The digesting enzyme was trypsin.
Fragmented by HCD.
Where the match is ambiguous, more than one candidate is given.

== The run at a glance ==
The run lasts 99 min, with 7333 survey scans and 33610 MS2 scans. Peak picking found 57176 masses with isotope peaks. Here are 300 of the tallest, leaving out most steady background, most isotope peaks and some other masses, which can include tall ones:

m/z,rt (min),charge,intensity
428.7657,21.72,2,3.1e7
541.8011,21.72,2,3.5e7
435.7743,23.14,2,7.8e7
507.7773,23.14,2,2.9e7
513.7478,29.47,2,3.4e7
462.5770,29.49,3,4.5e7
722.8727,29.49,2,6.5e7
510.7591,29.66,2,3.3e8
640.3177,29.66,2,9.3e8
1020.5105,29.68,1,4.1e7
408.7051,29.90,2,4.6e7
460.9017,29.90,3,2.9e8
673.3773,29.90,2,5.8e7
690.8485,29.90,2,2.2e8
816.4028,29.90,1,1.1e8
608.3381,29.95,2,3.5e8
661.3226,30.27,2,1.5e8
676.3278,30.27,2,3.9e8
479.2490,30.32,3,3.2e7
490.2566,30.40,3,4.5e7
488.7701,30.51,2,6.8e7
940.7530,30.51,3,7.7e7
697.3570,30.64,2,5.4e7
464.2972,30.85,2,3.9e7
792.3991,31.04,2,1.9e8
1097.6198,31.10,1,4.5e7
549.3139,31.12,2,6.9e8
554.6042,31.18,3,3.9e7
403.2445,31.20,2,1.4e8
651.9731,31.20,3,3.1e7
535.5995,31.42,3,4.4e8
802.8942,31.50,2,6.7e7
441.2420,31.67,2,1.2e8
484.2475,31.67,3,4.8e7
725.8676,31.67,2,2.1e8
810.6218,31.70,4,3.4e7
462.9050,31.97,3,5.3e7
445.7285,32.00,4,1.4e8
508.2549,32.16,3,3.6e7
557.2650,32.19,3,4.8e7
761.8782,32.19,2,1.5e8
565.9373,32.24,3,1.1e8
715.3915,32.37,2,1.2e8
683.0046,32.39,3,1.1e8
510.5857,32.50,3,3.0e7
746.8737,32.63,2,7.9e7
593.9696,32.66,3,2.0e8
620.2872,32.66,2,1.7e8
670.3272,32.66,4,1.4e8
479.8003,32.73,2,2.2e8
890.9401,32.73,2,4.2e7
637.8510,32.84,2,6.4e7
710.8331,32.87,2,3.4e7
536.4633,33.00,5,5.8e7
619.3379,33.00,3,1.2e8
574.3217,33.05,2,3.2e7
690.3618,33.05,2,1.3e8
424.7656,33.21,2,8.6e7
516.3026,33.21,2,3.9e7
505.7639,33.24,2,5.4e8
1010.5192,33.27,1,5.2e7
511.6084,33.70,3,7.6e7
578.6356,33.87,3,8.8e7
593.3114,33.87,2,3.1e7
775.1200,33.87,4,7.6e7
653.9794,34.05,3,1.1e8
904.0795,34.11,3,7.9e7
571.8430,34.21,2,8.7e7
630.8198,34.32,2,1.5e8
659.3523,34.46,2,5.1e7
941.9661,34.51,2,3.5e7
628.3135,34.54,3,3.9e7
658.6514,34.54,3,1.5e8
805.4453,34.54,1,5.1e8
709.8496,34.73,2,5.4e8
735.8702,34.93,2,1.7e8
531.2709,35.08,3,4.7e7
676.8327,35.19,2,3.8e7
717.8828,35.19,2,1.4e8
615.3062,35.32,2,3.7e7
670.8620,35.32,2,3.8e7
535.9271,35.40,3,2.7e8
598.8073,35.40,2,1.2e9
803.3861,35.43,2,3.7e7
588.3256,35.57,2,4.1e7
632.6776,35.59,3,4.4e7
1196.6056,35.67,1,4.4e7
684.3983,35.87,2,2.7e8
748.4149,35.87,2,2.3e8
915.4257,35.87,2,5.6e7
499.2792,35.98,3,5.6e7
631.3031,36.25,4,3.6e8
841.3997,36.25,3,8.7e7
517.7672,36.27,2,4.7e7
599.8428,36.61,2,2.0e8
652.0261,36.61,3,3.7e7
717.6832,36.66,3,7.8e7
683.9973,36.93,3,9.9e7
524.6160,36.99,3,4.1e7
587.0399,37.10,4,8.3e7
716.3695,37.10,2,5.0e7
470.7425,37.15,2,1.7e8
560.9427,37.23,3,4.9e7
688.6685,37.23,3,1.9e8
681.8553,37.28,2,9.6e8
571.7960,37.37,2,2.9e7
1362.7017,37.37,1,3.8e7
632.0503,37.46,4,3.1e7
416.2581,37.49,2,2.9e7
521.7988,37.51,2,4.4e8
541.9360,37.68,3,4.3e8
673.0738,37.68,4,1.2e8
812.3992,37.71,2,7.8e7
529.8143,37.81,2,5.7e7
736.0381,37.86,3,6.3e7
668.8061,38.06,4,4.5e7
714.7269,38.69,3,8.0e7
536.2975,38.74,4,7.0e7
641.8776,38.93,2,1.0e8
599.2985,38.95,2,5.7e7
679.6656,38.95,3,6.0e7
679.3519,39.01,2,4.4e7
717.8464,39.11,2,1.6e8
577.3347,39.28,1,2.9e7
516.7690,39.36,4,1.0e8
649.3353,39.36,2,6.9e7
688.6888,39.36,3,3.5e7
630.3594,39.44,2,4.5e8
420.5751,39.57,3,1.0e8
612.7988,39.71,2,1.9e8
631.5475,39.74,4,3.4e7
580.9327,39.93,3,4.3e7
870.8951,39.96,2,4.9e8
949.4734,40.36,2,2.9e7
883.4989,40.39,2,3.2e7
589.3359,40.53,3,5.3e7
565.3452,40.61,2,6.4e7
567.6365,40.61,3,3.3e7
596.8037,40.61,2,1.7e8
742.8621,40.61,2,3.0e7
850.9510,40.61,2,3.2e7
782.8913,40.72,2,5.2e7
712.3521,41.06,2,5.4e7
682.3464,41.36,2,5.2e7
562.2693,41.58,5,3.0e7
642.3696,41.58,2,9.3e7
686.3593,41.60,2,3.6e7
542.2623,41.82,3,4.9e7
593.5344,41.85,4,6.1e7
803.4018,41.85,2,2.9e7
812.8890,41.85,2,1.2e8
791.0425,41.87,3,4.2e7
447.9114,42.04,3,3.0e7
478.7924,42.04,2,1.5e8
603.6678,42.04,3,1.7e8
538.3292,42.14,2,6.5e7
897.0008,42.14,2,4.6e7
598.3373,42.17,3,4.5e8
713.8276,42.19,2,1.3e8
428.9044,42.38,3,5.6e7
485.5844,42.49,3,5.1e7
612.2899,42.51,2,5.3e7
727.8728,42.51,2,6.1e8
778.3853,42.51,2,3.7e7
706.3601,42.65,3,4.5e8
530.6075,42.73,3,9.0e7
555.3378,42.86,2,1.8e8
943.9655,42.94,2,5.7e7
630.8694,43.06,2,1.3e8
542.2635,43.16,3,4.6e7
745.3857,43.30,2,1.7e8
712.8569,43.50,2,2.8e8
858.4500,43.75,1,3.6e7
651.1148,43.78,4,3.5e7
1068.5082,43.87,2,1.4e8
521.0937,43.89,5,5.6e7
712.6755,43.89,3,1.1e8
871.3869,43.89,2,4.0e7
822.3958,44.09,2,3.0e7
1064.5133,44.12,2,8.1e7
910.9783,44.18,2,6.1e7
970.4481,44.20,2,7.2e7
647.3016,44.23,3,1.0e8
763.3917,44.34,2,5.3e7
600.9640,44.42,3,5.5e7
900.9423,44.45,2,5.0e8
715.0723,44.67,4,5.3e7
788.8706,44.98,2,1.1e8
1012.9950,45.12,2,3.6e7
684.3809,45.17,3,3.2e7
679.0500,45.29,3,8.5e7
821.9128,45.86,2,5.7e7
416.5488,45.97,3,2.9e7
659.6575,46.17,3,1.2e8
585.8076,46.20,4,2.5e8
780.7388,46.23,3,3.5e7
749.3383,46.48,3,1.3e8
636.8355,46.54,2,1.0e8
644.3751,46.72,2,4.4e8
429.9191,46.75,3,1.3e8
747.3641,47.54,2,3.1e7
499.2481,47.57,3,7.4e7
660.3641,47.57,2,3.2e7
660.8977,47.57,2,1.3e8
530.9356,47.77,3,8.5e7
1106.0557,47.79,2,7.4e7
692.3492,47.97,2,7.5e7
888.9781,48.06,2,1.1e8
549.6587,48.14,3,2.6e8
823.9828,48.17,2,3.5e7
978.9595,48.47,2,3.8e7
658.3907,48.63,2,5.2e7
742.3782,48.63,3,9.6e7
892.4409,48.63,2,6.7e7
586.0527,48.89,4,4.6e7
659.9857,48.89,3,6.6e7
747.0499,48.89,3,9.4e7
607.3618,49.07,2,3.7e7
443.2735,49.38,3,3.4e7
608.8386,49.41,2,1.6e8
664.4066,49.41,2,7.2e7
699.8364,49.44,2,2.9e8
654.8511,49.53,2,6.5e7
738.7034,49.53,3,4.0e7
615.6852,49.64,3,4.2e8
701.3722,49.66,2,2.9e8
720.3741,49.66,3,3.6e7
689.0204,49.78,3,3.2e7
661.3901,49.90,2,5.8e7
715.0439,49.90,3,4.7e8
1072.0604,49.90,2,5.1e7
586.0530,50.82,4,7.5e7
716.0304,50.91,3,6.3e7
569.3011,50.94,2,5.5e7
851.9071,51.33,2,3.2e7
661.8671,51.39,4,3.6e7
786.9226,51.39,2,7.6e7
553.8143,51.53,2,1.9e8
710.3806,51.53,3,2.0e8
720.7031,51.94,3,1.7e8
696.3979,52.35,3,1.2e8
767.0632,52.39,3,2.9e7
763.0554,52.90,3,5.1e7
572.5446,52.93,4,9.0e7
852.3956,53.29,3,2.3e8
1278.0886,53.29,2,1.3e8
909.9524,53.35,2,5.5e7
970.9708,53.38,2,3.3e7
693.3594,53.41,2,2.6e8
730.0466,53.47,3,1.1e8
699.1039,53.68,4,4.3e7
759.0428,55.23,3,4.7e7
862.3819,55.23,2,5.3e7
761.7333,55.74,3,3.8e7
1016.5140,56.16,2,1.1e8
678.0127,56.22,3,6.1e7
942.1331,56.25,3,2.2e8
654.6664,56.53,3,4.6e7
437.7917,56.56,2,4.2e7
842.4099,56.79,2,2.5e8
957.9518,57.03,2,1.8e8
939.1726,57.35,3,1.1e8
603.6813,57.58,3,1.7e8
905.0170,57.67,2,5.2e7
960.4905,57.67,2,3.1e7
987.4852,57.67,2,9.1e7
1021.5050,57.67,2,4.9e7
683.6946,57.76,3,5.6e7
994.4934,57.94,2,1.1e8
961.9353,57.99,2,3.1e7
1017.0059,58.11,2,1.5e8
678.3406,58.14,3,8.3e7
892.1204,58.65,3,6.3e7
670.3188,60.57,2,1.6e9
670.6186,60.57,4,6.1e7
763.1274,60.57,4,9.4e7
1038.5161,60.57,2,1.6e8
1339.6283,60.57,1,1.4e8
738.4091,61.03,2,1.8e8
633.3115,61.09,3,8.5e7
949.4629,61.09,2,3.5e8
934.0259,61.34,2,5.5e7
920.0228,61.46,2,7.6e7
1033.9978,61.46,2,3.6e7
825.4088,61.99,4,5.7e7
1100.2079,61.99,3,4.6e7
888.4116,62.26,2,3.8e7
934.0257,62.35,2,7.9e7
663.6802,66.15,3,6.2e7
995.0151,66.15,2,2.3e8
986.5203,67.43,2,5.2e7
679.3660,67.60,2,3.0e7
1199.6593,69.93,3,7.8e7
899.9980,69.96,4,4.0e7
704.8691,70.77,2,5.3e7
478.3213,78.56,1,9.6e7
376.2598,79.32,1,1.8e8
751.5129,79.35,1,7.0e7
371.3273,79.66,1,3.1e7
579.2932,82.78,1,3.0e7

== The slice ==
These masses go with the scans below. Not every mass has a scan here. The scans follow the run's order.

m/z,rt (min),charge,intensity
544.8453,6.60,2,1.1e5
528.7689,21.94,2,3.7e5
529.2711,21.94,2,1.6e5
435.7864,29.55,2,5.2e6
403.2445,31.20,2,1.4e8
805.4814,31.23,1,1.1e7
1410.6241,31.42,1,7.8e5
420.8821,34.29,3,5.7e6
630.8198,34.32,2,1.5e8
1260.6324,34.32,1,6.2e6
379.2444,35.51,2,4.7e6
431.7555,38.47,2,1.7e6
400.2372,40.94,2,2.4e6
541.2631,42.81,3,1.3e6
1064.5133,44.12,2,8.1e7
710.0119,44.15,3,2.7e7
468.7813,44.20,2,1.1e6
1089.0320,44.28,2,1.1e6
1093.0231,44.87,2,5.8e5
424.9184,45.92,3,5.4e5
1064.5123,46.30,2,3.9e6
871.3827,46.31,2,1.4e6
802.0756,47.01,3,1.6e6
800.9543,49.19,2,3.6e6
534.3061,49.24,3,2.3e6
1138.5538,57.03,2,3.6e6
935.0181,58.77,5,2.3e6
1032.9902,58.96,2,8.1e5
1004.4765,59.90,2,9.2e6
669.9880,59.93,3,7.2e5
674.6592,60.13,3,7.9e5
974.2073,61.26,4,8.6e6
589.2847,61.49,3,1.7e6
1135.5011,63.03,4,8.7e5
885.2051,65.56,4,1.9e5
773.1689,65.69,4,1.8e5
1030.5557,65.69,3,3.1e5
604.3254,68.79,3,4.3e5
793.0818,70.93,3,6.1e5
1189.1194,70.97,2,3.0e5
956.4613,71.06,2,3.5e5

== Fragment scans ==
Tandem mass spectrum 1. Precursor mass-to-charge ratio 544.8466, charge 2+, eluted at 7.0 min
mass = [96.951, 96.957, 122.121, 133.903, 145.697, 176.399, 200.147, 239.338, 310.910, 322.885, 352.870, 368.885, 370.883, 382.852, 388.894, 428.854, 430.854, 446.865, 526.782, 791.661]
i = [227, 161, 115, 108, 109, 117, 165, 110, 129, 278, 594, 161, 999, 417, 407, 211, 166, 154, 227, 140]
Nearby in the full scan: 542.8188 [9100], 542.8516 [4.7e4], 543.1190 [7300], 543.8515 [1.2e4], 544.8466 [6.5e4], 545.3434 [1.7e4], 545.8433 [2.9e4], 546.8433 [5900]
Ranked matches: unassigned

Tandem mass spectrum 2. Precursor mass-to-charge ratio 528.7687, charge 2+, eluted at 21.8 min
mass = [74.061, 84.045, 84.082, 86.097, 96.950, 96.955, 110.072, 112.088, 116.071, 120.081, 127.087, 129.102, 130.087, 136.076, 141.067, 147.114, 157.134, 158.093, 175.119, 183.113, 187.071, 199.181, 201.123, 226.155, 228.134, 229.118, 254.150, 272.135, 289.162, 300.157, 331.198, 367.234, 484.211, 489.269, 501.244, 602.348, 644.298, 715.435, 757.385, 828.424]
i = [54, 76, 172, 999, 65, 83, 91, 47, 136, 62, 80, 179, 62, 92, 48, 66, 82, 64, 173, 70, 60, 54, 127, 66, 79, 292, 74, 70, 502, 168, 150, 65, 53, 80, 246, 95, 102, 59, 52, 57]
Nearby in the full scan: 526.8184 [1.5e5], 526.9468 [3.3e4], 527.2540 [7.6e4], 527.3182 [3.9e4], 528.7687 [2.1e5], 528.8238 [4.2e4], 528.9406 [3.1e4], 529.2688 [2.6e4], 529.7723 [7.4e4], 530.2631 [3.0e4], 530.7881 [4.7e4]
Ranked matches: {"DLALHMSNR": "55%"}
Labelled peaks: L/I immonium 86.097 | H immonium 110.072 | R-NH3 immonium 112.088 | y1-NH3 158.093 | y1 175.119 | a2 201.123 | b2 229.118 | y2-NH3 272.135 | y2 289.162 | b3 300.157 | y5 644.298 | y6 757.385 | y7 828.424

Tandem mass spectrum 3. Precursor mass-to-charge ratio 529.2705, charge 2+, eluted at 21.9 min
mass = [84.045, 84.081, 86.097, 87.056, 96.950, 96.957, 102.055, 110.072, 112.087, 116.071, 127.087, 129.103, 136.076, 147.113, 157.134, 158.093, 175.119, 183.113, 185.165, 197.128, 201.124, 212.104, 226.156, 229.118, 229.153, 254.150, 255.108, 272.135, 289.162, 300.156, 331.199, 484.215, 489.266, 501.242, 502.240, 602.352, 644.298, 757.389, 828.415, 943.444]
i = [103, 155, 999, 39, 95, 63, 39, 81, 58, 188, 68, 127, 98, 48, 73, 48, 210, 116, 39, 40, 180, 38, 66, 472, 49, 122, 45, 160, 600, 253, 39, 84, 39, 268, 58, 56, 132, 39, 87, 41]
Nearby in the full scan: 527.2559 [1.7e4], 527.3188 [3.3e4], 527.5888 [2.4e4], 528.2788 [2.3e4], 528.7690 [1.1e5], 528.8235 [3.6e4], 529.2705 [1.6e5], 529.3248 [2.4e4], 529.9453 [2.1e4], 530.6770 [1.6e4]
Ranked matches: {"DLALHMSNR at M+1": "95%"}
Labelled peaks: L/I immonium 86.097 | N immonium 87.056 | H immonium 110.072 | R-NH3 immonium 112.087 | y1-NH3 158.093 | y1 175.119 | a2 201.124 | b2 229.118 | y2-NH3 272.135 | y2 289.162 | b3 300.156 | y5 644.298 | y7 828.415

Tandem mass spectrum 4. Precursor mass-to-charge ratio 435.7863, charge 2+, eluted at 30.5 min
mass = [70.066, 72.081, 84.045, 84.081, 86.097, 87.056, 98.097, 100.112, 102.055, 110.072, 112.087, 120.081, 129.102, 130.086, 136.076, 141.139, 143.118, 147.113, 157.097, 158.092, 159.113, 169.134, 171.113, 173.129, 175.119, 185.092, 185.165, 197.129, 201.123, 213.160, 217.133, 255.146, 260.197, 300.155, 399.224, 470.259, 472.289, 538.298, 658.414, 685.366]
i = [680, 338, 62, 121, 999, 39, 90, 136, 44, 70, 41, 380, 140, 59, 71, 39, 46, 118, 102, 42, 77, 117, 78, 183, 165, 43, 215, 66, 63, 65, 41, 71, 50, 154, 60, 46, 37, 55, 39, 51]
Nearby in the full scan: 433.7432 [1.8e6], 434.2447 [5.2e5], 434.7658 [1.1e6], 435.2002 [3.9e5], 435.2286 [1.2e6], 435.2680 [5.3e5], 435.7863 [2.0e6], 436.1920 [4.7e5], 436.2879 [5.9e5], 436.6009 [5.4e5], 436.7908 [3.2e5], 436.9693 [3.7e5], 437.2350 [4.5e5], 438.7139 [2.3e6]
Ranked matches: {"IVVAEVIK": "90%"}
Labelled peaks: V immonium 72.081 | E-H2O immonium 84.045 | K-NH3 immonium 84.081 | L/I immonium 86.097 | E immonium 102.055 | y1-H2O 129.102 | y1-NH3 130.086 | y1 147.113 | a2 185.165 | b2 213.160 | y2 260.197 | internal-VAE 300.155 | internal-VVAE 399.224 | y6 658.414

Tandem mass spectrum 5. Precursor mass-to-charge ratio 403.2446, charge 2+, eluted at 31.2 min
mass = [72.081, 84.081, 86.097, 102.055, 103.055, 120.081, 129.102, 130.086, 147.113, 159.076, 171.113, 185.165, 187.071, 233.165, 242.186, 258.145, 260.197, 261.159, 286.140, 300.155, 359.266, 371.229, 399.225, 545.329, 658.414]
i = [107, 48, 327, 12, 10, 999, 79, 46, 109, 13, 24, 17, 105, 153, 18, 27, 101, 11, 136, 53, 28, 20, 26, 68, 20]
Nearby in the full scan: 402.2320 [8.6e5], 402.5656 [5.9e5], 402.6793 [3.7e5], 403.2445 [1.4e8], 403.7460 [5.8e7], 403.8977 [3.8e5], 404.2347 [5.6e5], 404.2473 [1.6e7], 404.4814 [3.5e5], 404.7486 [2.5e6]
Ranked matches: {"FLGEVLK": "99%"}
Labelled peaks: V immonium 72.081 | K-NH3 immonium 84.081 | L/I immonium 86.097 | E immonium 102.055 | F immonium 120.081 | y1-H2O 129.102 | y1-NH3 130.086 | y1 147.113 | internal-GE-CO 159.076 | internal-LG 171.113 | internal-GE 187.071 | a2 233.165 | y2-H2O 242.186 | y2 260.197 | b2 261.159 | internal-GEV 286.140 | internal-LGE 300.155 | y3 359.266 | internal-LGEV 399.225 | y5 545.329 | y6 658.414

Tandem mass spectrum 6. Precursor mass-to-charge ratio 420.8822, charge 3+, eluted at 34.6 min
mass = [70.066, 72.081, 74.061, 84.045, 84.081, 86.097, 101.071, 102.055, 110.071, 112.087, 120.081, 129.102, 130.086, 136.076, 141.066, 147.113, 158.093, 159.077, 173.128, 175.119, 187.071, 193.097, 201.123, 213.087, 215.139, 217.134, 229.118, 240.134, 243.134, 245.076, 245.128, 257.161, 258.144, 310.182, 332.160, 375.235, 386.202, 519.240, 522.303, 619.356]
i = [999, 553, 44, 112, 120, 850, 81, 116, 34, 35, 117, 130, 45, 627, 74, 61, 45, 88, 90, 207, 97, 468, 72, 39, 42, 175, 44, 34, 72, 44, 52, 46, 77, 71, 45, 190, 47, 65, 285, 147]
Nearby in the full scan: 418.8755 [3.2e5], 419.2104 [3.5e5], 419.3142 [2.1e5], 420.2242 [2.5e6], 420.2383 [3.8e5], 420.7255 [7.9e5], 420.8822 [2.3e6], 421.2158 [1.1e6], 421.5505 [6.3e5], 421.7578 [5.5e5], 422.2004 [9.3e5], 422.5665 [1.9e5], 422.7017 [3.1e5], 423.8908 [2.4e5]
Ranked matches: {"GELETVLDEQK": "90%"}
Labelled peaks: V immonium 72.081 | y1++ 74.061 | E-H2O immonium 84.045 | K-NH3 immonium 84.081 | L/I immonium 86.097 | Q immonium 101.071 | E immonium 102.055 | y1-H2O 129.102 | y1-NH3 130.086 | y1 147.113 | a2 159.077 | b2 187.071 | y2-H2O 257.161 | y2-NH3 258.144 | y3-H2O 386.202 | y4 519.240

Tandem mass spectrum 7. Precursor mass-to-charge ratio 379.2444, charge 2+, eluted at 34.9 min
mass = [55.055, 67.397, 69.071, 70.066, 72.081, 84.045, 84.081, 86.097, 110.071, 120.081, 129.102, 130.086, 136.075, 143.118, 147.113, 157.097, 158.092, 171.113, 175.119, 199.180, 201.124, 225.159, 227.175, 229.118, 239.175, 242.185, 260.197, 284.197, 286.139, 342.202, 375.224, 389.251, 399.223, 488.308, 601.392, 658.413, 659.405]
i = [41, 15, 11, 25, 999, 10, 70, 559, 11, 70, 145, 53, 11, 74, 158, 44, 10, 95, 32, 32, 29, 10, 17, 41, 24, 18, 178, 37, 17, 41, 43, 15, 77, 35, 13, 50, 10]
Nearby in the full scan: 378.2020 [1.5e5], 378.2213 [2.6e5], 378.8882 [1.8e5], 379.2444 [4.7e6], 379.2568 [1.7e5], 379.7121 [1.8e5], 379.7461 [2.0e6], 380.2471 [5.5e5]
Ranked matches: {"VGLLDIK": "99%"}
Labelled peaks: V immonium 72.081 | K-NH3 immonium 84.081 | L/I immonium 86.097 | a2 129.102 | y1-NH3 130.086 | internal-GL-CO 143.118 | y1 147.113 | b2 157.097 | internal-GL 171.113 | internal-LL-CO 199.180 | internal-LD-CO 201.124 | internal-LL 227.175 | internal-LD 229.118 | a3 242.185 | y2 260.197 | internal-GLL 284.197 | internal-LLD 342.202 | y3 375.224 | internal-GLLD 399.223 | y4 488.308 | y5 601.392 | y6 658.413

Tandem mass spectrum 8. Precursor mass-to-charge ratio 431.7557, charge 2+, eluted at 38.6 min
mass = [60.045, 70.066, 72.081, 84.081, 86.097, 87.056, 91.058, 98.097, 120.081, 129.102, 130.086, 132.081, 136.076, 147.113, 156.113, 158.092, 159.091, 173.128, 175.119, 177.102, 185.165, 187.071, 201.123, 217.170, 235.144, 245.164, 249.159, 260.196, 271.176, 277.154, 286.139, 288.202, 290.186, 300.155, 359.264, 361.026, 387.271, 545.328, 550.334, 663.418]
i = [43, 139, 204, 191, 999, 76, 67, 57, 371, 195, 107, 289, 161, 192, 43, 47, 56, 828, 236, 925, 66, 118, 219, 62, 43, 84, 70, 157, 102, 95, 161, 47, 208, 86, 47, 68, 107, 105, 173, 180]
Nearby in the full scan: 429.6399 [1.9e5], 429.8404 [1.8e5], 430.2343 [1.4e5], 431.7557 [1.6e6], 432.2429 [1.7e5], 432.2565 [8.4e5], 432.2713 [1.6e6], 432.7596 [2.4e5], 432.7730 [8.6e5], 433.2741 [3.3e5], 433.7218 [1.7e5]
Compared with scan 5, this peptide measures about 57.02 Da heavier. Shared peaks include scan 5's y1, y2, y3 and y5.
Ranked matches: {"[Carbamidomethyl]-FLGEVLK": "65%"}
Labelled peaks: V immonium 72.081 | K-NH3 immonium 84.081 | L/I immonium 86.097 | F immonium 120.081 | y1-H2O 129.102 | y1-NH3 130.086 | y1 147.113 | a1 177.102 | internal-GE 187.071 | y2 260.196 | internal-GEV 286.139 | a2 290.186 | internal-LGE 300.155 | y3 359.264 | y5 545.328

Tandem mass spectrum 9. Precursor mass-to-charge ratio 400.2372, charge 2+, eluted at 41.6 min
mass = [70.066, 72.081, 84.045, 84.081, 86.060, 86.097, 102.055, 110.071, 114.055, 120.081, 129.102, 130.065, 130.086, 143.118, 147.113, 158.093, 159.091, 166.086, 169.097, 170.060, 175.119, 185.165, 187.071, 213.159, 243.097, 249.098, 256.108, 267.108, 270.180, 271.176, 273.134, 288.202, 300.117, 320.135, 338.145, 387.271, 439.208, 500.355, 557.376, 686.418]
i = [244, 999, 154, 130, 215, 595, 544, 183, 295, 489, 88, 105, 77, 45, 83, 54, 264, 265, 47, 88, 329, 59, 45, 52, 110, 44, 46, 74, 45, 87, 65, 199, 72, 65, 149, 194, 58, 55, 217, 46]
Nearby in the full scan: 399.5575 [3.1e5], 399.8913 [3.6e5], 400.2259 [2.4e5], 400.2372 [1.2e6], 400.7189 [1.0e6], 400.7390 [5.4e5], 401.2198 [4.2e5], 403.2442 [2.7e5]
Ranked matches: {"[Acetyl]-AEGLVLR": "99%"}
Labelled peaks: V immonium 72.081 | E-H2O immonium 84.045 | a1 86.060 | L/I immonium 86.097 | E immonium 102.055 | b1 114.055 | y1-NH3 158.093 | y1 175.119 | internal-LV-CO 185.165 | internal-EG 187.071 | internal-LV 213.159 | b2 243.097 | internal-GLV 270.180 | y2-NH3 271.176 | y2 288.202 | b3 300.117 | y3 387.271 | y4 500.355 | y5 557.376 | y6 686.418

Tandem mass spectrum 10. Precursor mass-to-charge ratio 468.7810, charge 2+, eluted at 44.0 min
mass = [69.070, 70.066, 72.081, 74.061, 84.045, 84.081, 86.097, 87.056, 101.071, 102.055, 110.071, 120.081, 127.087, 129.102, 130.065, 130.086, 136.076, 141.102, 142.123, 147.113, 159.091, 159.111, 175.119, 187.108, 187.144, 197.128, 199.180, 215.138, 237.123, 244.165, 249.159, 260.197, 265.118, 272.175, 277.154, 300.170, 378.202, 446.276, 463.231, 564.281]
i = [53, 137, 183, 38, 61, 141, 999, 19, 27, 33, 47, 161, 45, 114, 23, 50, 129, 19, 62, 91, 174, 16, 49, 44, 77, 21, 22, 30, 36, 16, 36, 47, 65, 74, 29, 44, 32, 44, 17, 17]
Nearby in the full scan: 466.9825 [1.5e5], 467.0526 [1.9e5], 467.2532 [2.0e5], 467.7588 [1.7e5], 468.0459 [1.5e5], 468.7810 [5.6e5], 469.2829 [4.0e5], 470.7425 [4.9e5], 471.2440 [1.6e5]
Ranked matches: {"ITYIWIK": "95%"}
Labelled peaks: T immonium 74.061 | K-NH3 immonium 84.081 | L/I immonium 86.097 | y1-H2O 129.102 | y1-NH3 130.086 | Y immonium 136.076 | y1 147.113 | W immonium 159.091 | a2 187.144 | b2-H2O 197.128 | b2 215.138 | internal-TY-CO 237.123 | internal-YI-CO 249.159 | y2 260.197 | internal-TY 265.118 | internal-IW-CO 272.175 | internal-YI 277.154 | internal-IW 300.170 | b3 378.202 | y3 446.276 | internal-YIW 463.231 | internal-TYIW 564.281

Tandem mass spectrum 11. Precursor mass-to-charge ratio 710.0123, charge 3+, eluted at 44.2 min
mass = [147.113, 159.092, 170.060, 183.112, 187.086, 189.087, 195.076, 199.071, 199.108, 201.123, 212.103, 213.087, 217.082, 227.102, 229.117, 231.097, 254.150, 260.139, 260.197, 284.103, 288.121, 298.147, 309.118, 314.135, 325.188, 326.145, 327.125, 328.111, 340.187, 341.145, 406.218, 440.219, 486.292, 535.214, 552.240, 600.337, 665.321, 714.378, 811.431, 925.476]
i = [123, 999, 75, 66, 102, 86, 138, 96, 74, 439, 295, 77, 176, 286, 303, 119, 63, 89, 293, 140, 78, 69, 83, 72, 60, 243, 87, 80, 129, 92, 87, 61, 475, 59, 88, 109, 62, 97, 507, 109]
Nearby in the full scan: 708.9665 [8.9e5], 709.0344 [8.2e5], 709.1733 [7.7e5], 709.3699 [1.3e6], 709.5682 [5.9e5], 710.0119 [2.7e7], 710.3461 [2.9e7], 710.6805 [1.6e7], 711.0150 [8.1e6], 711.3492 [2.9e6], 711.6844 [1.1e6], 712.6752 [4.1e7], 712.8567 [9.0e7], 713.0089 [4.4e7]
Ranked matches: {"VESEAGLTETWNPNNPELK": "90%"}
Labelled peaks: y1 147.113 | W immonium 159.092 | internal-ES-CO 189.087 | internal-ES-H2O 199.071 | internal-PE-CO 199.108 | a2 201.123 | internal-NP 212.103 | internal-TE-H2O 213.087 | internal-ES 217.082 | internal-PE 227.102 | b2 229.117 | internal-TE 231.097 | y2 260.197 | internal-SEA 288.121 | internal-NPN 326.145 | internal-PEL 340.187 | internal-NPE 341.145 | y7++ 406.218 | y4 486.292 | internal-PNNPE 552.240 | y5 600.337 | internal-PNNPEL 665.321 | y6 714.378 | y7 811.431 | y8 925.476

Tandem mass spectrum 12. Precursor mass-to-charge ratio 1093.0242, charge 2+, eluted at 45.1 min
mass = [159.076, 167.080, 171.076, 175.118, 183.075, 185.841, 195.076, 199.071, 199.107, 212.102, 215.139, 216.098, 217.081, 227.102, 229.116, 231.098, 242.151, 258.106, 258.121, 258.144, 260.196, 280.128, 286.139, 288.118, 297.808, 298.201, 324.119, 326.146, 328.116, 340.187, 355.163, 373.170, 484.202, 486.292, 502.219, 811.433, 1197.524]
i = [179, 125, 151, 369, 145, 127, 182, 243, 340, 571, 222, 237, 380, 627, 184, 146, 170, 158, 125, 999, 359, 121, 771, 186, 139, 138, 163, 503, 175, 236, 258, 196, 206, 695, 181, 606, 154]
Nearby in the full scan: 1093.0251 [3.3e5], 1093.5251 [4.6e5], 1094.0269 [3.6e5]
Ranked matches: {"[Carbamidomethyl]-VESEAGLTETWNPNNPELK": "30%", "VE[Carbamidomethyl]SEAGLTETWNPNNPELK": "10%"}
The site of the modification is ambiguous.
Labelled peaks (best match): internal-AGL 242.151 | a2 258.144 | y2 260.196 | b2 286.139 | internal-SEA 288.118 | internal-NPN 326.146 | internal-PEL 340.187 | b3-H2O 355.163 | b3 373.170 | b4-H2O 484.202 | y4 486.292 | b4 502.219 | y7 811.433

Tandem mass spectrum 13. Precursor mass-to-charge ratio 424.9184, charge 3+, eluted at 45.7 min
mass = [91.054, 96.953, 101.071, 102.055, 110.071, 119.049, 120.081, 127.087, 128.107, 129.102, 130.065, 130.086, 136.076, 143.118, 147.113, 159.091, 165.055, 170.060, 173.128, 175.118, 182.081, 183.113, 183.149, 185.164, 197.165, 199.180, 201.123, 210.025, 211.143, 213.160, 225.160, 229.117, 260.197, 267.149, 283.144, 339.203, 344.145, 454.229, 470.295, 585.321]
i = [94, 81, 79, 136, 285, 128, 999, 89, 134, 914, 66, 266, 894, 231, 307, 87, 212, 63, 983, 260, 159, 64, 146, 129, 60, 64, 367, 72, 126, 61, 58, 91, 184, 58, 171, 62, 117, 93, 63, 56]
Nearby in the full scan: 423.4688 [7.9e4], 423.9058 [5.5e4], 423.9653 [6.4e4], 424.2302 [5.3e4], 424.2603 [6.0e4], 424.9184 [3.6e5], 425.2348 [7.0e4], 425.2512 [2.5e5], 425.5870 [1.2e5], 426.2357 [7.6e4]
Ranked matches: {"SIVEDLKIDLK": "90%"}
Labelled peaks: E immonium 102.055 | y1-H2O 129.102 | y1-NH3 130.086 | y1 147.113 | a2 173.128 | b2-H2O 183.113 | b2 201.123 | y2 260.197 | internal-VED 344.145 | y4-H2O 470.295

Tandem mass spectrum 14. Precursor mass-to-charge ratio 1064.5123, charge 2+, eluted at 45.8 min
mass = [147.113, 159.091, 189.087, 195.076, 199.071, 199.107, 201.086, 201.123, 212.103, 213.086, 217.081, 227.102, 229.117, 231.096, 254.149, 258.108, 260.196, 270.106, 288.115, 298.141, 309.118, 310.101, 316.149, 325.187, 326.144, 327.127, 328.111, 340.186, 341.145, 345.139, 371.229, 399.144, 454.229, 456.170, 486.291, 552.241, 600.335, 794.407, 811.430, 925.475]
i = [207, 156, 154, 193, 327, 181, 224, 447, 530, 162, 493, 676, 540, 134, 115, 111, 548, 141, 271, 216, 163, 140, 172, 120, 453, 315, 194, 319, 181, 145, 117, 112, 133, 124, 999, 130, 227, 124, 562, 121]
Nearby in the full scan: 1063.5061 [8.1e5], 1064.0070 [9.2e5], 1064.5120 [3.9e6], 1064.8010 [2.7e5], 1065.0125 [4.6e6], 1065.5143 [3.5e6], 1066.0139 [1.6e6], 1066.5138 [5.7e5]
The same neutral mass as scan 11, in a different charge state, but 2 min later. The peaks in common include that scan's b2, y1, y2, y4, y5, y7 and y8.
Ranked matches: {"VESEAGLTETWNPNNPELK": "90%"}
Labelled peaks: y1 147.113 | W immonium 159.091 | internal-ES-CO 189.087 | internal-ES-H2O 199.071 | internal-PE-CO 199.107 | internal-EA 201.086 | a2 201.123 | internal-NP 212.103 | internal-TE-H2O 213.086 | internal-ES 217.081 | internal-PE 227.102 | b2 229.117 | internal-TE 231.096 | internal-EAG 258.108 | y2 260.196 | b3-H2O 298.141 | b3 316.149 | internal-NPN 326.144 | internal-PEL 340.186 | internal-NPE 341.145 | internal-SEAG 345.139 | y3-H2O 371.229 | internal-NPEL 454.229 | y4 486.291 | internal-PNNPE 552.241 | y5 600.335 | y7-NH3 794.407 | y7 811.430 | y8 925.475

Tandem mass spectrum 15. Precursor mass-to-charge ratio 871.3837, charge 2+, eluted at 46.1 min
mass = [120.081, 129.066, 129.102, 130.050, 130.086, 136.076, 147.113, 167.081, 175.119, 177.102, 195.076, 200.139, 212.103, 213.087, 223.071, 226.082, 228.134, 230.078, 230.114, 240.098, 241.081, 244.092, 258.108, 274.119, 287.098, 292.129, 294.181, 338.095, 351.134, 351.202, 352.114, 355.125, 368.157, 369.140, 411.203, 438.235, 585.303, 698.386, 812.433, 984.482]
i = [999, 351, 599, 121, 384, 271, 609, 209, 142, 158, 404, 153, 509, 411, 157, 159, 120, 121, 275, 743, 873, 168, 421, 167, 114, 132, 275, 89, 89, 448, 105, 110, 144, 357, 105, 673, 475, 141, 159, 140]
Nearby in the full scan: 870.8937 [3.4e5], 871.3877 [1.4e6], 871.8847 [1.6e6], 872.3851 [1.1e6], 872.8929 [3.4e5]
Ranked matches: no reliable match

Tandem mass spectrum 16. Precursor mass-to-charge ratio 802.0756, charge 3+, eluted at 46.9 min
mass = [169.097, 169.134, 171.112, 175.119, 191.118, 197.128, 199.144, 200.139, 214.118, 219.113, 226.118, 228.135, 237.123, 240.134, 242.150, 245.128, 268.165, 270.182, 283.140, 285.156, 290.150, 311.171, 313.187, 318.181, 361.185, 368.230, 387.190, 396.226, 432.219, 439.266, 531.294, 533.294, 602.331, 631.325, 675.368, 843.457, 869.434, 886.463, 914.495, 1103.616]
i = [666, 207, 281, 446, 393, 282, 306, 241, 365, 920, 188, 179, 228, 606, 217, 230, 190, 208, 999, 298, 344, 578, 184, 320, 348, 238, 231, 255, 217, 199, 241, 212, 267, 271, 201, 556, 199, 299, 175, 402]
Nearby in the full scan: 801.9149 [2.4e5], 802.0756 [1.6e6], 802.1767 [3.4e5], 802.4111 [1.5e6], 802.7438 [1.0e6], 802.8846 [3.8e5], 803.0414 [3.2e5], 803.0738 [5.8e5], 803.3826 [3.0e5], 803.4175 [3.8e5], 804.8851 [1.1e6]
Ranked matches: none found

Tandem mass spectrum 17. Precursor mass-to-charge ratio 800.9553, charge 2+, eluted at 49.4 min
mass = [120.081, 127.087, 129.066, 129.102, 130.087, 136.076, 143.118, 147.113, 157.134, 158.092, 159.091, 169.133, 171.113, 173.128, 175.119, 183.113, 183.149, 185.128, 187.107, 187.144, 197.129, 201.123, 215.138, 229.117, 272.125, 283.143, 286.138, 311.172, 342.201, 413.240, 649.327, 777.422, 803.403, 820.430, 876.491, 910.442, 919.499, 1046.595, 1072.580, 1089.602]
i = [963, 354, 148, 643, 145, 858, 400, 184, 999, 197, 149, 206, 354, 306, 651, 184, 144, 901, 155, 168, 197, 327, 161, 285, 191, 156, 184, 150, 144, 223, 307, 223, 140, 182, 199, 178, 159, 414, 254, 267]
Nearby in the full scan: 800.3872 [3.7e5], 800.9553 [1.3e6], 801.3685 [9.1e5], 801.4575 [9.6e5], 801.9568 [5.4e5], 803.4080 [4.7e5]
Ranked matches: {"ALLDVGLVK[Carbamyl]TTTGNR": "85%"}
Labelled peaks: a2 157.134 | y1-NH3 158.092 | y1 175.119 | b2 185.128 | internal-DVG 272.125 | internal-LLD 342.201 | b4 413.240 | y6 649.327 | y7-NH3 803.403 | y7 820.430 | y8 919.499 | y10-NH3 1072.580 | y10 1089.602

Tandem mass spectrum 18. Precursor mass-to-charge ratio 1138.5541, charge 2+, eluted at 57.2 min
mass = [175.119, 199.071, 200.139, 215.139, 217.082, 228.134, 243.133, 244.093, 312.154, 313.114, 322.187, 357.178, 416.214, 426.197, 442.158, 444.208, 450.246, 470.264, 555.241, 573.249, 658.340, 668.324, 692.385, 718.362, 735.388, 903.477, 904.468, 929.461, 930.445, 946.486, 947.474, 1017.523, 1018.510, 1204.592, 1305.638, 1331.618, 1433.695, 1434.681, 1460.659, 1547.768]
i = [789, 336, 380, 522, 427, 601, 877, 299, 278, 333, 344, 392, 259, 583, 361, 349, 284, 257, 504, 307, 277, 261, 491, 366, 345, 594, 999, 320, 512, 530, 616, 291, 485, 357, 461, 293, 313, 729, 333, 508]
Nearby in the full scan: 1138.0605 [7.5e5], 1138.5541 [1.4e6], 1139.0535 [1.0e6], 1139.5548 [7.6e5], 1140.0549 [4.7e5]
Ranked matches: {"IESEGGLIETWNP[Oxidation]NNRQFR": "35%"}
Labelled peaks: y1 175.119 | a2 215.139 | internal-GGL 228.134 | b2 243.133 | internal-EGG 244.093 | b3-H2O 312.154 | y2 322.187 | internal-EGGL 357.178 | y3 450.246 | b6-H2O 555.241 | b6 573.249 | b7-H2O 668.324 | y7-NH3 930.445 | y7 947.474 | y10-NH3 1331.618 | y11-NH3 1460.659

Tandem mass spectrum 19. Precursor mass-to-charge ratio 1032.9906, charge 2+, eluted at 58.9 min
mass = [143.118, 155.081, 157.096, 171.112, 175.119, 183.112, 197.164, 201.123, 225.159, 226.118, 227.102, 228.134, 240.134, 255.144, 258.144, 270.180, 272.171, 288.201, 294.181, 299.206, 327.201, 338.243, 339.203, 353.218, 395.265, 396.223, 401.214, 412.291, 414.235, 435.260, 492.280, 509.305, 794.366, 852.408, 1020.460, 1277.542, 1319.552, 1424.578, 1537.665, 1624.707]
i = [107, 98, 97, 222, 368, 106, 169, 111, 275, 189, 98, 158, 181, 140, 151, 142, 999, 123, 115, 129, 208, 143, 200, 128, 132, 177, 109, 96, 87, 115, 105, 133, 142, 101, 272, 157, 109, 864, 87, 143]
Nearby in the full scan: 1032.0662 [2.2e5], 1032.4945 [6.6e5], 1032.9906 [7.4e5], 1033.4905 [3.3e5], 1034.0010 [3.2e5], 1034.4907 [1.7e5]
Ranked matches: no reliable match

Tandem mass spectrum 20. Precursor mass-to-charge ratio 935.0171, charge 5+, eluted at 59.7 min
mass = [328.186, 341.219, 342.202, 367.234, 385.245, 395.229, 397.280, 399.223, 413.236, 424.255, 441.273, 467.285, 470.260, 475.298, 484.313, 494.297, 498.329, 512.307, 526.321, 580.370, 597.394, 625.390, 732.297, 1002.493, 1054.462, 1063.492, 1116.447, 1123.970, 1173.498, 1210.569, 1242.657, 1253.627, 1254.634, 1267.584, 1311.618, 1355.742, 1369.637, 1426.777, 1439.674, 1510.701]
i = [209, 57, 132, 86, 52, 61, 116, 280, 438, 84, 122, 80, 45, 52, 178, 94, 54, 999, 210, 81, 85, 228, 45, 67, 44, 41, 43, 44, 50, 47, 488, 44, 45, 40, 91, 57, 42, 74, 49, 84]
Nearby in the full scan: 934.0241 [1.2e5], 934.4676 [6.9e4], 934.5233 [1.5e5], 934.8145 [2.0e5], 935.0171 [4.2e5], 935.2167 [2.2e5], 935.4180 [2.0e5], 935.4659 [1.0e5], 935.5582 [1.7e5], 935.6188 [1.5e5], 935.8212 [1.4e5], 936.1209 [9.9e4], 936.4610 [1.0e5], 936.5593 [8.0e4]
Ranked matches: unidentified

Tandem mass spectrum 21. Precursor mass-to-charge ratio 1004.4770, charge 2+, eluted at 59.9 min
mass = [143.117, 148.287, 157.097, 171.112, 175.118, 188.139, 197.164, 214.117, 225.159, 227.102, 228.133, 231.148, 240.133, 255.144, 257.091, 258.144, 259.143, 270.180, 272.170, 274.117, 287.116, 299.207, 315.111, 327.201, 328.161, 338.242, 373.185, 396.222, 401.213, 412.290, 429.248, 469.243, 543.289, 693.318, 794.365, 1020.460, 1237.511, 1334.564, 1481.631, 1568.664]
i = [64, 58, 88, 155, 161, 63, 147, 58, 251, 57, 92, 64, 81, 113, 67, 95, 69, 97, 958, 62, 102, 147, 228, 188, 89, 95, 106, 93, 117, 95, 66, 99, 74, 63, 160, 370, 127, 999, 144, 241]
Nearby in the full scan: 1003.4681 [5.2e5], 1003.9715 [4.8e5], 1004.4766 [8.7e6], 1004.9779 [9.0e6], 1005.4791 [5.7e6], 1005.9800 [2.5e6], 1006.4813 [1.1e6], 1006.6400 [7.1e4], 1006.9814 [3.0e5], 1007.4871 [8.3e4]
Ranked matches: {"GVLGLSFPGC[Carbamidomethyl]PETYEEPR": "99%"}
Labelled peaks: internal-LG-CO 143.117 | b2 157.097 | internal-LG 171.112 | y1 175.118 | internal-PE 227.102 | internal-GLS-H2O 240.133 | y2-NH3 255.144 | internal-GLS 258.144 | b3 270.180 | y2 272.170 | a4 299.207 | internal-PGC[Carbamidomethyl] 315.111 | b4 327.201 | y3 401.213 | y5 693.318 | y6 794.365 | y8 1020.460 | y10 1237.511 | y11 1334.564 | y12 1481.631 | y13 1568.664

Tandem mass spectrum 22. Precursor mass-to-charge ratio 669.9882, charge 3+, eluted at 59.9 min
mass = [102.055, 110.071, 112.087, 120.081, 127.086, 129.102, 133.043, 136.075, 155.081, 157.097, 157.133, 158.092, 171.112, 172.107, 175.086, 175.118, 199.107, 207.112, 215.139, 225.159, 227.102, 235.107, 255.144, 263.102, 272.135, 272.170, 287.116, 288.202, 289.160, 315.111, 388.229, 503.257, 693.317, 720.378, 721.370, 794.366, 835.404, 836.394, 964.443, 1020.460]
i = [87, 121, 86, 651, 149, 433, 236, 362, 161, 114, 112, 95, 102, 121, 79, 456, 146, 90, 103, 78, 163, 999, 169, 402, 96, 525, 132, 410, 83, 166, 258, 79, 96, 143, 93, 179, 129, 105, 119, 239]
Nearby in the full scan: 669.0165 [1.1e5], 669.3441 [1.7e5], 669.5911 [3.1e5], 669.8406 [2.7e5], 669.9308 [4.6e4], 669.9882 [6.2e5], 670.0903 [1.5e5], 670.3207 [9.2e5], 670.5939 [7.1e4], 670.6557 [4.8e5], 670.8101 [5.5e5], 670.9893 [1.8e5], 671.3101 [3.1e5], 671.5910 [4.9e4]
The same neutral mass as scan 21, at another charge and at about the same time. Shared peaks include scan 21's b2, y1, y2, y5, y6 and y8.
Ranked matches: {"GVLGLSFPGC[Carbamidomethyl]PETYEEPR": "90%"}
Labelled peaks: E immonium 102.055 | R-NH3 immonium 112.087 | F immonium 120.081 | a2 129.102 | C(cam) immonium 133.043 | Y immonium 136.075 | b2 157.097 | y1-NH3 158.092 | y1 175.118 | y2-NH3 255.144 | y2 272.170 | internal-PGC[Carbamidomethyl] 315.111 | y5 693.317 | y6 794.366 | y8 1020.460
Likely also present: DFLEDAFNVNR (2+), giving b2 263.102 | y2 289.160 | y3 388.229 | y6 720.378 | y7 835.404 | y8 964.443

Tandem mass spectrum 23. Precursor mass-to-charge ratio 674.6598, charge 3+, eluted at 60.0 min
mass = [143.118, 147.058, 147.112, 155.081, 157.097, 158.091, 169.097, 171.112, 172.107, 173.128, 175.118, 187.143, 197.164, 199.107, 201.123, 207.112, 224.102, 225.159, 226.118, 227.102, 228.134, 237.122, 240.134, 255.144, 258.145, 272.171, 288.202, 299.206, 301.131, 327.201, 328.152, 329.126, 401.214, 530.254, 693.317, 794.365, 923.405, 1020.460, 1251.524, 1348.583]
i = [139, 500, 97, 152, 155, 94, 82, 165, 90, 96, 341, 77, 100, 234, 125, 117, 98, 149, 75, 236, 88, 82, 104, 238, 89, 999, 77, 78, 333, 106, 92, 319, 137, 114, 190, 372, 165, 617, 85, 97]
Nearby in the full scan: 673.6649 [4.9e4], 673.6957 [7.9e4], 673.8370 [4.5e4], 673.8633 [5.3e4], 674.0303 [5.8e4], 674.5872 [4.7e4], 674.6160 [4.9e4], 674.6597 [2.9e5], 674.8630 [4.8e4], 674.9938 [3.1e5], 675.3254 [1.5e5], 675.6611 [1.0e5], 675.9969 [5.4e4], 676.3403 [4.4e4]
Compared with scan 22, this peptide measures about 14.01 Da heavier. The peaks in common include that scan's b2, y1, y2, y5, y6 and y8.
Ranked matches: {"GVLGLSFPGC[Propionamide]PETYEEPR": "75%"}
Labelled peaks: internal-LG-CO 143.118 | internal-PG 155.081 | b2 157.097 | y1-NH3 158.091 | internal-LG 171.112 | internal-LS-CO 173.128 | y1 175.118 | internal-PE-CO 199.107 | internal-LS 201.123 | internal-PE 227.102 | internal-GLS-H2O 240.134 | y2-NH3 255.144 | internal-GLS 258.145 | y2 272.171 | a4 299.206 | b4 327.201 | internal-PGC[Propionamide] 329.126 | y3 401.214 | y4 530.254 | y5 693.317 | y6 794.365 | y7 923.405 | y8 1020.460 | y10 1251.524 | y11 1348.583

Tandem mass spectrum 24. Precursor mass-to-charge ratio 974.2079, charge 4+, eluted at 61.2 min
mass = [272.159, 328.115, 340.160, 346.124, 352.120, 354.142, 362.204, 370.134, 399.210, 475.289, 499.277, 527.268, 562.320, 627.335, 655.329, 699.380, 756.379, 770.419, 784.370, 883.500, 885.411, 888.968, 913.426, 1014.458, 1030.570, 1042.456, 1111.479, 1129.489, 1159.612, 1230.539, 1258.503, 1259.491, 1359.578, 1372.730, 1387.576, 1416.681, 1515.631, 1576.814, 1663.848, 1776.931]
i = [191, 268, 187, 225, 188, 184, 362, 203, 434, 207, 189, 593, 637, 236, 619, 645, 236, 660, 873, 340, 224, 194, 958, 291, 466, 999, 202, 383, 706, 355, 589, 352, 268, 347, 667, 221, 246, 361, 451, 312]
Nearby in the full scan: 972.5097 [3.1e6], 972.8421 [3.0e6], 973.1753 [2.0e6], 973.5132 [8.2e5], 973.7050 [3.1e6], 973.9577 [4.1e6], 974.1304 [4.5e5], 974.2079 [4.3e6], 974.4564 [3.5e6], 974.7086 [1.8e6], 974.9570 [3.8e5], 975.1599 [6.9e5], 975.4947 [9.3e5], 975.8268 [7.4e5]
Ranked matches: {"RGGQQQEEESEEQNEGNSVLSGFNVEFLAHSLNTK at M+2": "95%"}
Labelled peaks: internal-EES-H2O 328.115 | internal-EES 346.124 | y3 362.204 | b4 399.210 | y4 475.289 | a5 499.277 | b5 527.268 | y5 562.320 | a6 627.335 | b6 655.329 | y6 699.380 | a7 756.379 | y7 770.419 | b7 784.370 | y8 883.500 | y16++ 888.968 | a9 1014.458 | y9 1030.570 | b9 1042.456 | b10-H2O 1111.479 | b10 1129.489 | y10 1159.612 | a12 1359.578 | y12 1372.730 | b12 1387.576 | y26-H2O++ 1416.681 | b13 1515.631 | y14 1576.814 | y15 1663.848 | y16 1776.931

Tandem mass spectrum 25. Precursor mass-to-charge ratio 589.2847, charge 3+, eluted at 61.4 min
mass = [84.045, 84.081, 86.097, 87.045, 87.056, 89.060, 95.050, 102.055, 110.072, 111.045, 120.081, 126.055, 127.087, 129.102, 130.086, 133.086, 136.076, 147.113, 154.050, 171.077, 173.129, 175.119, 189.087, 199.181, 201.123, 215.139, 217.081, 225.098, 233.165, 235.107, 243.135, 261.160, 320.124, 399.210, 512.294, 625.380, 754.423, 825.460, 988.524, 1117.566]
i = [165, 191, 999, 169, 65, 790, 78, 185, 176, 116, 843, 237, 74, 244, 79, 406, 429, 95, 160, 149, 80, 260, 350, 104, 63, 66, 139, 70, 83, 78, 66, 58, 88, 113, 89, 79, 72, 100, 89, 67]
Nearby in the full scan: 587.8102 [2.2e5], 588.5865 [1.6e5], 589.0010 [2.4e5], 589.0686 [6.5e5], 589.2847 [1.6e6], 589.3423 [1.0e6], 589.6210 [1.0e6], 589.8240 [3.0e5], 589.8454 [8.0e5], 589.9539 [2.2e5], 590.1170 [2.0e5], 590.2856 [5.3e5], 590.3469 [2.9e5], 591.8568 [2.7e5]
Ranked matches: {"SEGDFLEYAELISHR": "99%"}
Labelled peaks: E-H2O immonium 84.045 | L/I immonium 86.097 | E immonium 102.055 | H immonium 110.072 | F immonium 120.081 | Y immonium 136.076 | internal-IS-CO 173.129 | y1 175.119 | a2 189.087 | internal-IS 201.123 | internal-LE-CO 215.139 | b2 217.081 | internal-SH 225.098 | internal-FL-CO 233.165 | internal-YA 235.107 | internal-LE 243.135 | internal-FL 261.160 | internal-GDF 320.124 | y3 399.210 | y4 512.294 | y5 625.380 | y6 754.423 | y7 825.460 | y8 988.524 | y9 1117.566

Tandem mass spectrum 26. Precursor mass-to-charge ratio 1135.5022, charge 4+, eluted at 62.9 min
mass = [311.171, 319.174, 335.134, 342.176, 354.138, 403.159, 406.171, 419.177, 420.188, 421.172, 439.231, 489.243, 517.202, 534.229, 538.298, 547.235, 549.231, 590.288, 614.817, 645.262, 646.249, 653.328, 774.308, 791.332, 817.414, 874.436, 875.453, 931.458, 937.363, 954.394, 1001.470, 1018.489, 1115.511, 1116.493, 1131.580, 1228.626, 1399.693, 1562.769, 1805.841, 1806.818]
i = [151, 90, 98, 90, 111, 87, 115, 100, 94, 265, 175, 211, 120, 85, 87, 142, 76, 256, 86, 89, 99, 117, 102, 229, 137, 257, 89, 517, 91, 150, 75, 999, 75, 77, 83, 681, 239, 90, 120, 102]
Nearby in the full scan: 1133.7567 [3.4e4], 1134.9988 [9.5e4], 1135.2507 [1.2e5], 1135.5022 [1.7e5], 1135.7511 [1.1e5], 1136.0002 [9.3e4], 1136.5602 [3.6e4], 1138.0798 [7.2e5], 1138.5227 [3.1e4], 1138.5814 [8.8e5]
Ranked matches: unidentified

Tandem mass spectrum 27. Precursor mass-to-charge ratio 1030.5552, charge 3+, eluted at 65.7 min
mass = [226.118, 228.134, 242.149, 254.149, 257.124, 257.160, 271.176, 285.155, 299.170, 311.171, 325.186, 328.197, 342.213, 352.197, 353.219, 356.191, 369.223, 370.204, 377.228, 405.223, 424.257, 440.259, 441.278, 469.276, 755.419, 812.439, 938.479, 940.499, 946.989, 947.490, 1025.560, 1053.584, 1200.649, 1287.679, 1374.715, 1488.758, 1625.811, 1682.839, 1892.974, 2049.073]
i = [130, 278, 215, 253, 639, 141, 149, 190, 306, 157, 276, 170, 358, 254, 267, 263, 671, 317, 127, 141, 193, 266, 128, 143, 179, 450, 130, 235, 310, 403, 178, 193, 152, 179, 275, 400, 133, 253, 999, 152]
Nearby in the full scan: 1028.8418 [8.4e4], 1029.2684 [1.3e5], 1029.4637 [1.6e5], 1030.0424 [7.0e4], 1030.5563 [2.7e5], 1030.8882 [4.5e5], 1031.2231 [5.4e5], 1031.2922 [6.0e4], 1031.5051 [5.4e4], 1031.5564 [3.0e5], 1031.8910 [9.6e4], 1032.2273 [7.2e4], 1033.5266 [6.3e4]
Ranked matches: {"ALGGAVATSSLLGVPLGHNSSFLQGPAFAPPR": "99%"}
Labelled peaks: internal-GPA 226.118 | internal-LGG 228.134 | b3 242.149 | internal-GVP 254.149 | a4 271.176 | internal-GGAV 285.155 | b4 299.170 | a5 342.213 | b5-H2O 352.197 | y3 369.223 | b5 370.204 | internal-PLGH 405.223 | y4 440.259 | a6 441.278 | b6 469.276 | y7 755.419 | y8 812.439 | y18-NH3++ 938.479 | y9 940.499 | y18++ 946.989 | y18++ M+1 947.490 | y10 1053.584 | y11 1200.649 | y12 1287.679 | y13 1374.715 | y14 1488.758 | y15 1625.811 | y16 1682.839 | y18 1892.974 | y20 2049.073

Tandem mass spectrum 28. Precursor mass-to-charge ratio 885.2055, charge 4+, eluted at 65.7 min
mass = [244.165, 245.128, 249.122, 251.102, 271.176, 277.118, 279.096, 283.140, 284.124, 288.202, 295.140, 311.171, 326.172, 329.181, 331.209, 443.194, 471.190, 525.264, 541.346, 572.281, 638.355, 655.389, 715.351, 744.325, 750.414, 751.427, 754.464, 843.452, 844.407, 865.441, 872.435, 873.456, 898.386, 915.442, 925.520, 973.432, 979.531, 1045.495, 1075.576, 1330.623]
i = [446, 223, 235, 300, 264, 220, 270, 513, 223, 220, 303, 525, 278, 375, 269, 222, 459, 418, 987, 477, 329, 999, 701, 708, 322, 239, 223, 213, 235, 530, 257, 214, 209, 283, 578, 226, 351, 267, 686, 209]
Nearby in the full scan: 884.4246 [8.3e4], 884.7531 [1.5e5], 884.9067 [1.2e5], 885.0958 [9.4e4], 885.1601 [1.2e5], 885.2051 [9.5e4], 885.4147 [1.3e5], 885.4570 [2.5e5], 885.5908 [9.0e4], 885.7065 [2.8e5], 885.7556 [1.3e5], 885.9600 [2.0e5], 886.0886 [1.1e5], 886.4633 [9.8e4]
Ranked matches: {"ILLTSTSEVYGDPLVHPQPESYWGNVNPIGVR": "60%"}
Labelled peaks: y5++ 271.176 | internal-VNP 311.171 | internal-DPL 326.172 | y3 331.209 | y5 541.346 | y6-NH3 638.355 | y6 655.389 | y7 754.464 | y23+++ 865.441 | y9 925.520

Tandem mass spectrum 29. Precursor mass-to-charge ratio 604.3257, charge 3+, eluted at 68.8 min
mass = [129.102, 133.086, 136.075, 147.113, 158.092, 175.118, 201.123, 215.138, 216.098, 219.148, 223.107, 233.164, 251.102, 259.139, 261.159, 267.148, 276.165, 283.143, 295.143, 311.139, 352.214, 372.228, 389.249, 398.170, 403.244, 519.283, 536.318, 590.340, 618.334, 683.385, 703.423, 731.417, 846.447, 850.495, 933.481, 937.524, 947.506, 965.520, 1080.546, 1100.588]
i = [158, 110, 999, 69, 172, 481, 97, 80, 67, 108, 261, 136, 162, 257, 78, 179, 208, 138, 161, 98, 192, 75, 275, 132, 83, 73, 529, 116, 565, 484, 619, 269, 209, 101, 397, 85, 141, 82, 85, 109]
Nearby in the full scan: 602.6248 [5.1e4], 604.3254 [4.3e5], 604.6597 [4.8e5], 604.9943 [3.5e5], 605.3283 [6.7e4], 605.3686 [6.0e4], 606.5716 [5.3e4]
Ranked matches: {"VFRTNIFSYFFLTR": "99%"}
Labelled peaks: Y immonium 136.075 | y1-NH3 158.092 | y1 175.118 | internal-LT 215.138 | internal-TN 216.098 | a2 219.148 | internal-SY-CO 223.107 | internal-IF-CO 233.164 | internal-SY 251.102 | y2-NH3 259.139 | internal-IF 261.159 | internal-FF-CO 267.148 | y2 276.165 | internal-YF-CO 283.143 | internal-FF 295.143 | internal-YF 311.139 | y3 389.249 | internal-FSY 398.170 | b3 403.244 | y4 536.318 | a5 590.340 | b5 618.334 | y5 683.385 | a6 703.423 | b6 731.417 | y6 846.447 | y7 933.481 | a8 937.524 | b8-H2O 947.506 | b8 965.520 | y8 1080.546

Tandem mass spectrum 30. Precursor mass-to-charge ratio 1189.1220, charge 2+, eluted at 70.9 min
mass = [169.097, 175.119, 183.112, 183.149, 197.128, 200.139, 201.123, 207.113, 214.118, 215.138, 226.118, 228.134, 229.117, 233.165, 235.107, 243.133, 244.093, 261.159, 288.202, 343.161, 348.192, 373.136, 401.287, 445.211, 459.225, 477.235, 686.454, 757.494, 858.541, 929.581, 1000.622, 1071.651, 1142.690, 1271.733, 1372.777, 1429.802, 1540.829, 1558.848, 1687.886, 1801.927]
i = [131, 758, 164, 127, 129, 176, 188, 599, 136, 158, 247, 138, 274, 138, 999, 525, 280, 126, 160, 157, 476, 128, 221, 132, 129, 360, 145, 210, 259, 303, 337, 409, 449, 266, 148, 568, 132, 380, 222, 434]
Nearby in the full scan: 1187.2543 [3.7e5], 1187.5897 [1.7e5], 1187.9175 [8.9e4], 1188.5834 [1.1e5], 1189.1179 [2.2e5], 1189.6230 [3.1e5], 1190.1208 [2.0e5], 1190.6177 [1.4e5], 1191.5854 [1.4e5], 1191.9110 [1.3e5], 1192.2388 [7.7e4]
Ranked matches: {"SFIEVNEEGTEAAAATAATILLR": "99%"}
Labelled peaks: y1 175.119 | internal-TI-H2O 197.128 | internal-EV-CO 201.123 | a2 207.113 | internal-VN 214.118 | internal-TI 215.138 | internal-EV 229.117 | internal-FI-CO 233.165 | b2 235.107 | internal-IE 243.133 | internal-NE 244.093 | internal-FI 261.159 | y2 288.202 | internal-EVN 343.161 | b3 348.192 | internal-NEE 373.136 | y3 401.287 | b4-H2O 459.225 | b4 477.235 | y6 686.454 | y7 757.494 | y8 858.541 | y9 929.581 | y10 1000.622 | y11 1071.651 | y12 1142.690 | y13 1271.733 | y14 1372.777 | y15 1429.802 | y16-H2O 1540.829 | y16 1558.848 | y17 1687.886 | y18 1801.927

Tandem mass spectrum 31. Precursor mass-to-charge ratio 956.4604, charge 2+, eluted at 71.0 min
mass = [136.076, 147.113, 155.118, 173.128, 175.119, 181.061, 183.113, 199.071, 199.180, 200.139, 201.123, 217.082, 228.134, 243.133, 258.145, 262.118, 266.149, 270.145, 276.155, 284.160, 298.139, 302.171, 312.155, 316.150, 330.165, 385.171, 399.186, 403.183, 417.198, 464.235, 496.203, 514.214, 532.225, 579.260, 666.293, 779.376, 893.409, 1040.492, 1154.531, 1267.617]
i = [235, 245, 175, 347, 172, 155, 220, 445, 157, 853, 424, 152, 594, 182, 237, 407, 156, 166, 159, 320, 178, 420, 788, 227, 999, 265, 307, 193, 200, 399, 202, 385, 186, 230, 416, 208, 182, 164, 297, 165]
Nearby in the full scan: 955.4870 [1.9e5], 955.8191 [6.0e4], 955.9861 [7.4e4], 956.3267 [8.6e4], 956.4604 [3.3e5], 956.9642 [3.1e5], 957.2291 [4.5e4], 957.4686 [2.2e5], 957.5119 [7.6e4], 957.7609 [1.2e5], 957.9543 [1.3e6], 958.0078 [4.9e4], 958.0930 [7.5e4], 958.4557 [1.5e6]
Ranked matches: {"[Acetyl]-SSLSDLINFNLSDSTEK": "99%"}
Labelled peaks: y1 147.113 | internal-SL-CO 173.128 | internal-SL-H2O 183.113 | b2-H2O 199.071 | internal-IN-CO 200.139 | internal-SL 201.123 | b2 217.082 | internal-IN 228.134 | y2-H2O 258.145 | internal-NF 262.118 | y2 276.155 | internal-LSD-H2O 298.139 | a3 302.171 | b3-H2O 312.155 | internal-LSD 316.150 | b3 330.165 | b4-H2O 399.186 | internal-SLSD 403.183 | b4 417.198 | y4 464.235 | b5-H2O 514.214 | b5 532.225 | y5 579.260 | y6 666.293 | y7 779.376 | y9 1040.492 | y10 1154.531 | y11 1267.617

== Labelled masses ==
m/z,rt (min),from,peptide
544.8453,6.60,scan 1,unlabelled
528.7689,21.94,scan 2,DLALHMSNR (uncertain)
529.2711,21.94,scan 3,DLALHMSNR at M+1
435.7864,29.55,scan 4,IVVAEVIK
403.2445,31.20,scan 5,FLGEVLK
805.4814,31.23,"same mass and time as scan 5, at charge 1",FLGEVLK
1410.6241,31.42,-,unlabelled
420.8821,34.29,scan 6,GELETVLDEQK
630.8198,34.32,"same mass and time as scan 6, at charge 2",GELETVLDEQK
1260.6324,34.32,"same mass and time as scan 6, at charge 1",GELETVLDEQK
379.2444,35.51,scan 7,VGLLDIK
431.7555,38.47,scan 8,[Carbamidomethyl]-FLGEVLK (uncertain)
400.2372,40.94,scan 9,[Acetyl]-AEGLVLR
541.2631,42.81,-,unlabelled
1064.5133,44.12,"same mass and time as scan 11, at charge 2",VESEAGLTETWNPNNPELK
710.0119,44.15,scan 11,VESEAGLTETWNPNNPELK
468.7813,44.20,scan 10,ITYIWIK
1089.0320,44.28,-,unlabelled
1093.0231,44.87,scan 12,[Carbamidomethyl]-VESEAGLTETWNPNNPELK (only a guess)
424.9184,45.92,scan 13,SIVEDLKIDLK
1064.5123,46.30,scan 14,VESEAGLTETWNPNNPELK
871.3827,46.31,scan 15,unlabelled
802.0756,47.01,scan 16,unlabelled
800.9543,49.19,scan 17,ALLDVGLVK[Carbamyl]TTTGNR
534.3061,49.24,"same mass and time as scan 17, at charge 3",ALLDVGLVK[Carbamyl]TTTGNR
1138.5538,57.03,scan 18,IESEGGLIETWNP[Oxidation]NNRQFR (only a guess)
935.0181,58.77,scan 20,unlabelled
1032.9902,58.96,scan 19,unlabelled
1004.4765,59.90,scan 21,GVLGLSFPGC[Carbamidomethyl]PETYEEPR
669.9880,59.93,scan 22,GVLGLSFPGC[Carbamidomethyl]PETYEEPR
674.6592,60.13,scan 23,GVLGLSFPGC[Propionamide]PETYEEPR (uncertain)
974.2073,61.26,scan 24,RGGQQQEEESEEQNEGNSVLSGFNVEFLAHSLNTK at M+2
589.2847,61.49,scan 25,SEGDFLEYAELISHR
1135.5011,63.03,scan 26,unlabelled
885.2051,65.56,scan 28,ILLTSTSEVYGDPLVHPQPESYWGNVNPIGVR (uncertain)
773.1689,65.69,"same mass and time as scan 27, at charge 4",ALGGAVATSSLLGVPLGHNSSFLQGPAFAPPR
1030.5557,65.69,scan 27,ALGGAVATSSLLGVPLGHNSSFLQGPAFAPPR
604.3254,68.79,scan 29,VFRTNIFSYFFLTR
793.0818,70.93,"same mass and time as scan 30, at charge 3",SFIEVNEEGTEAAAATAATILLR
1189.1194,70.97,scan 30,SFIEVNEEGTEAAAATAATILLR
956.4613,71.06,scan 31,[Acetyl]-SSLSDLINFNLSDSTEK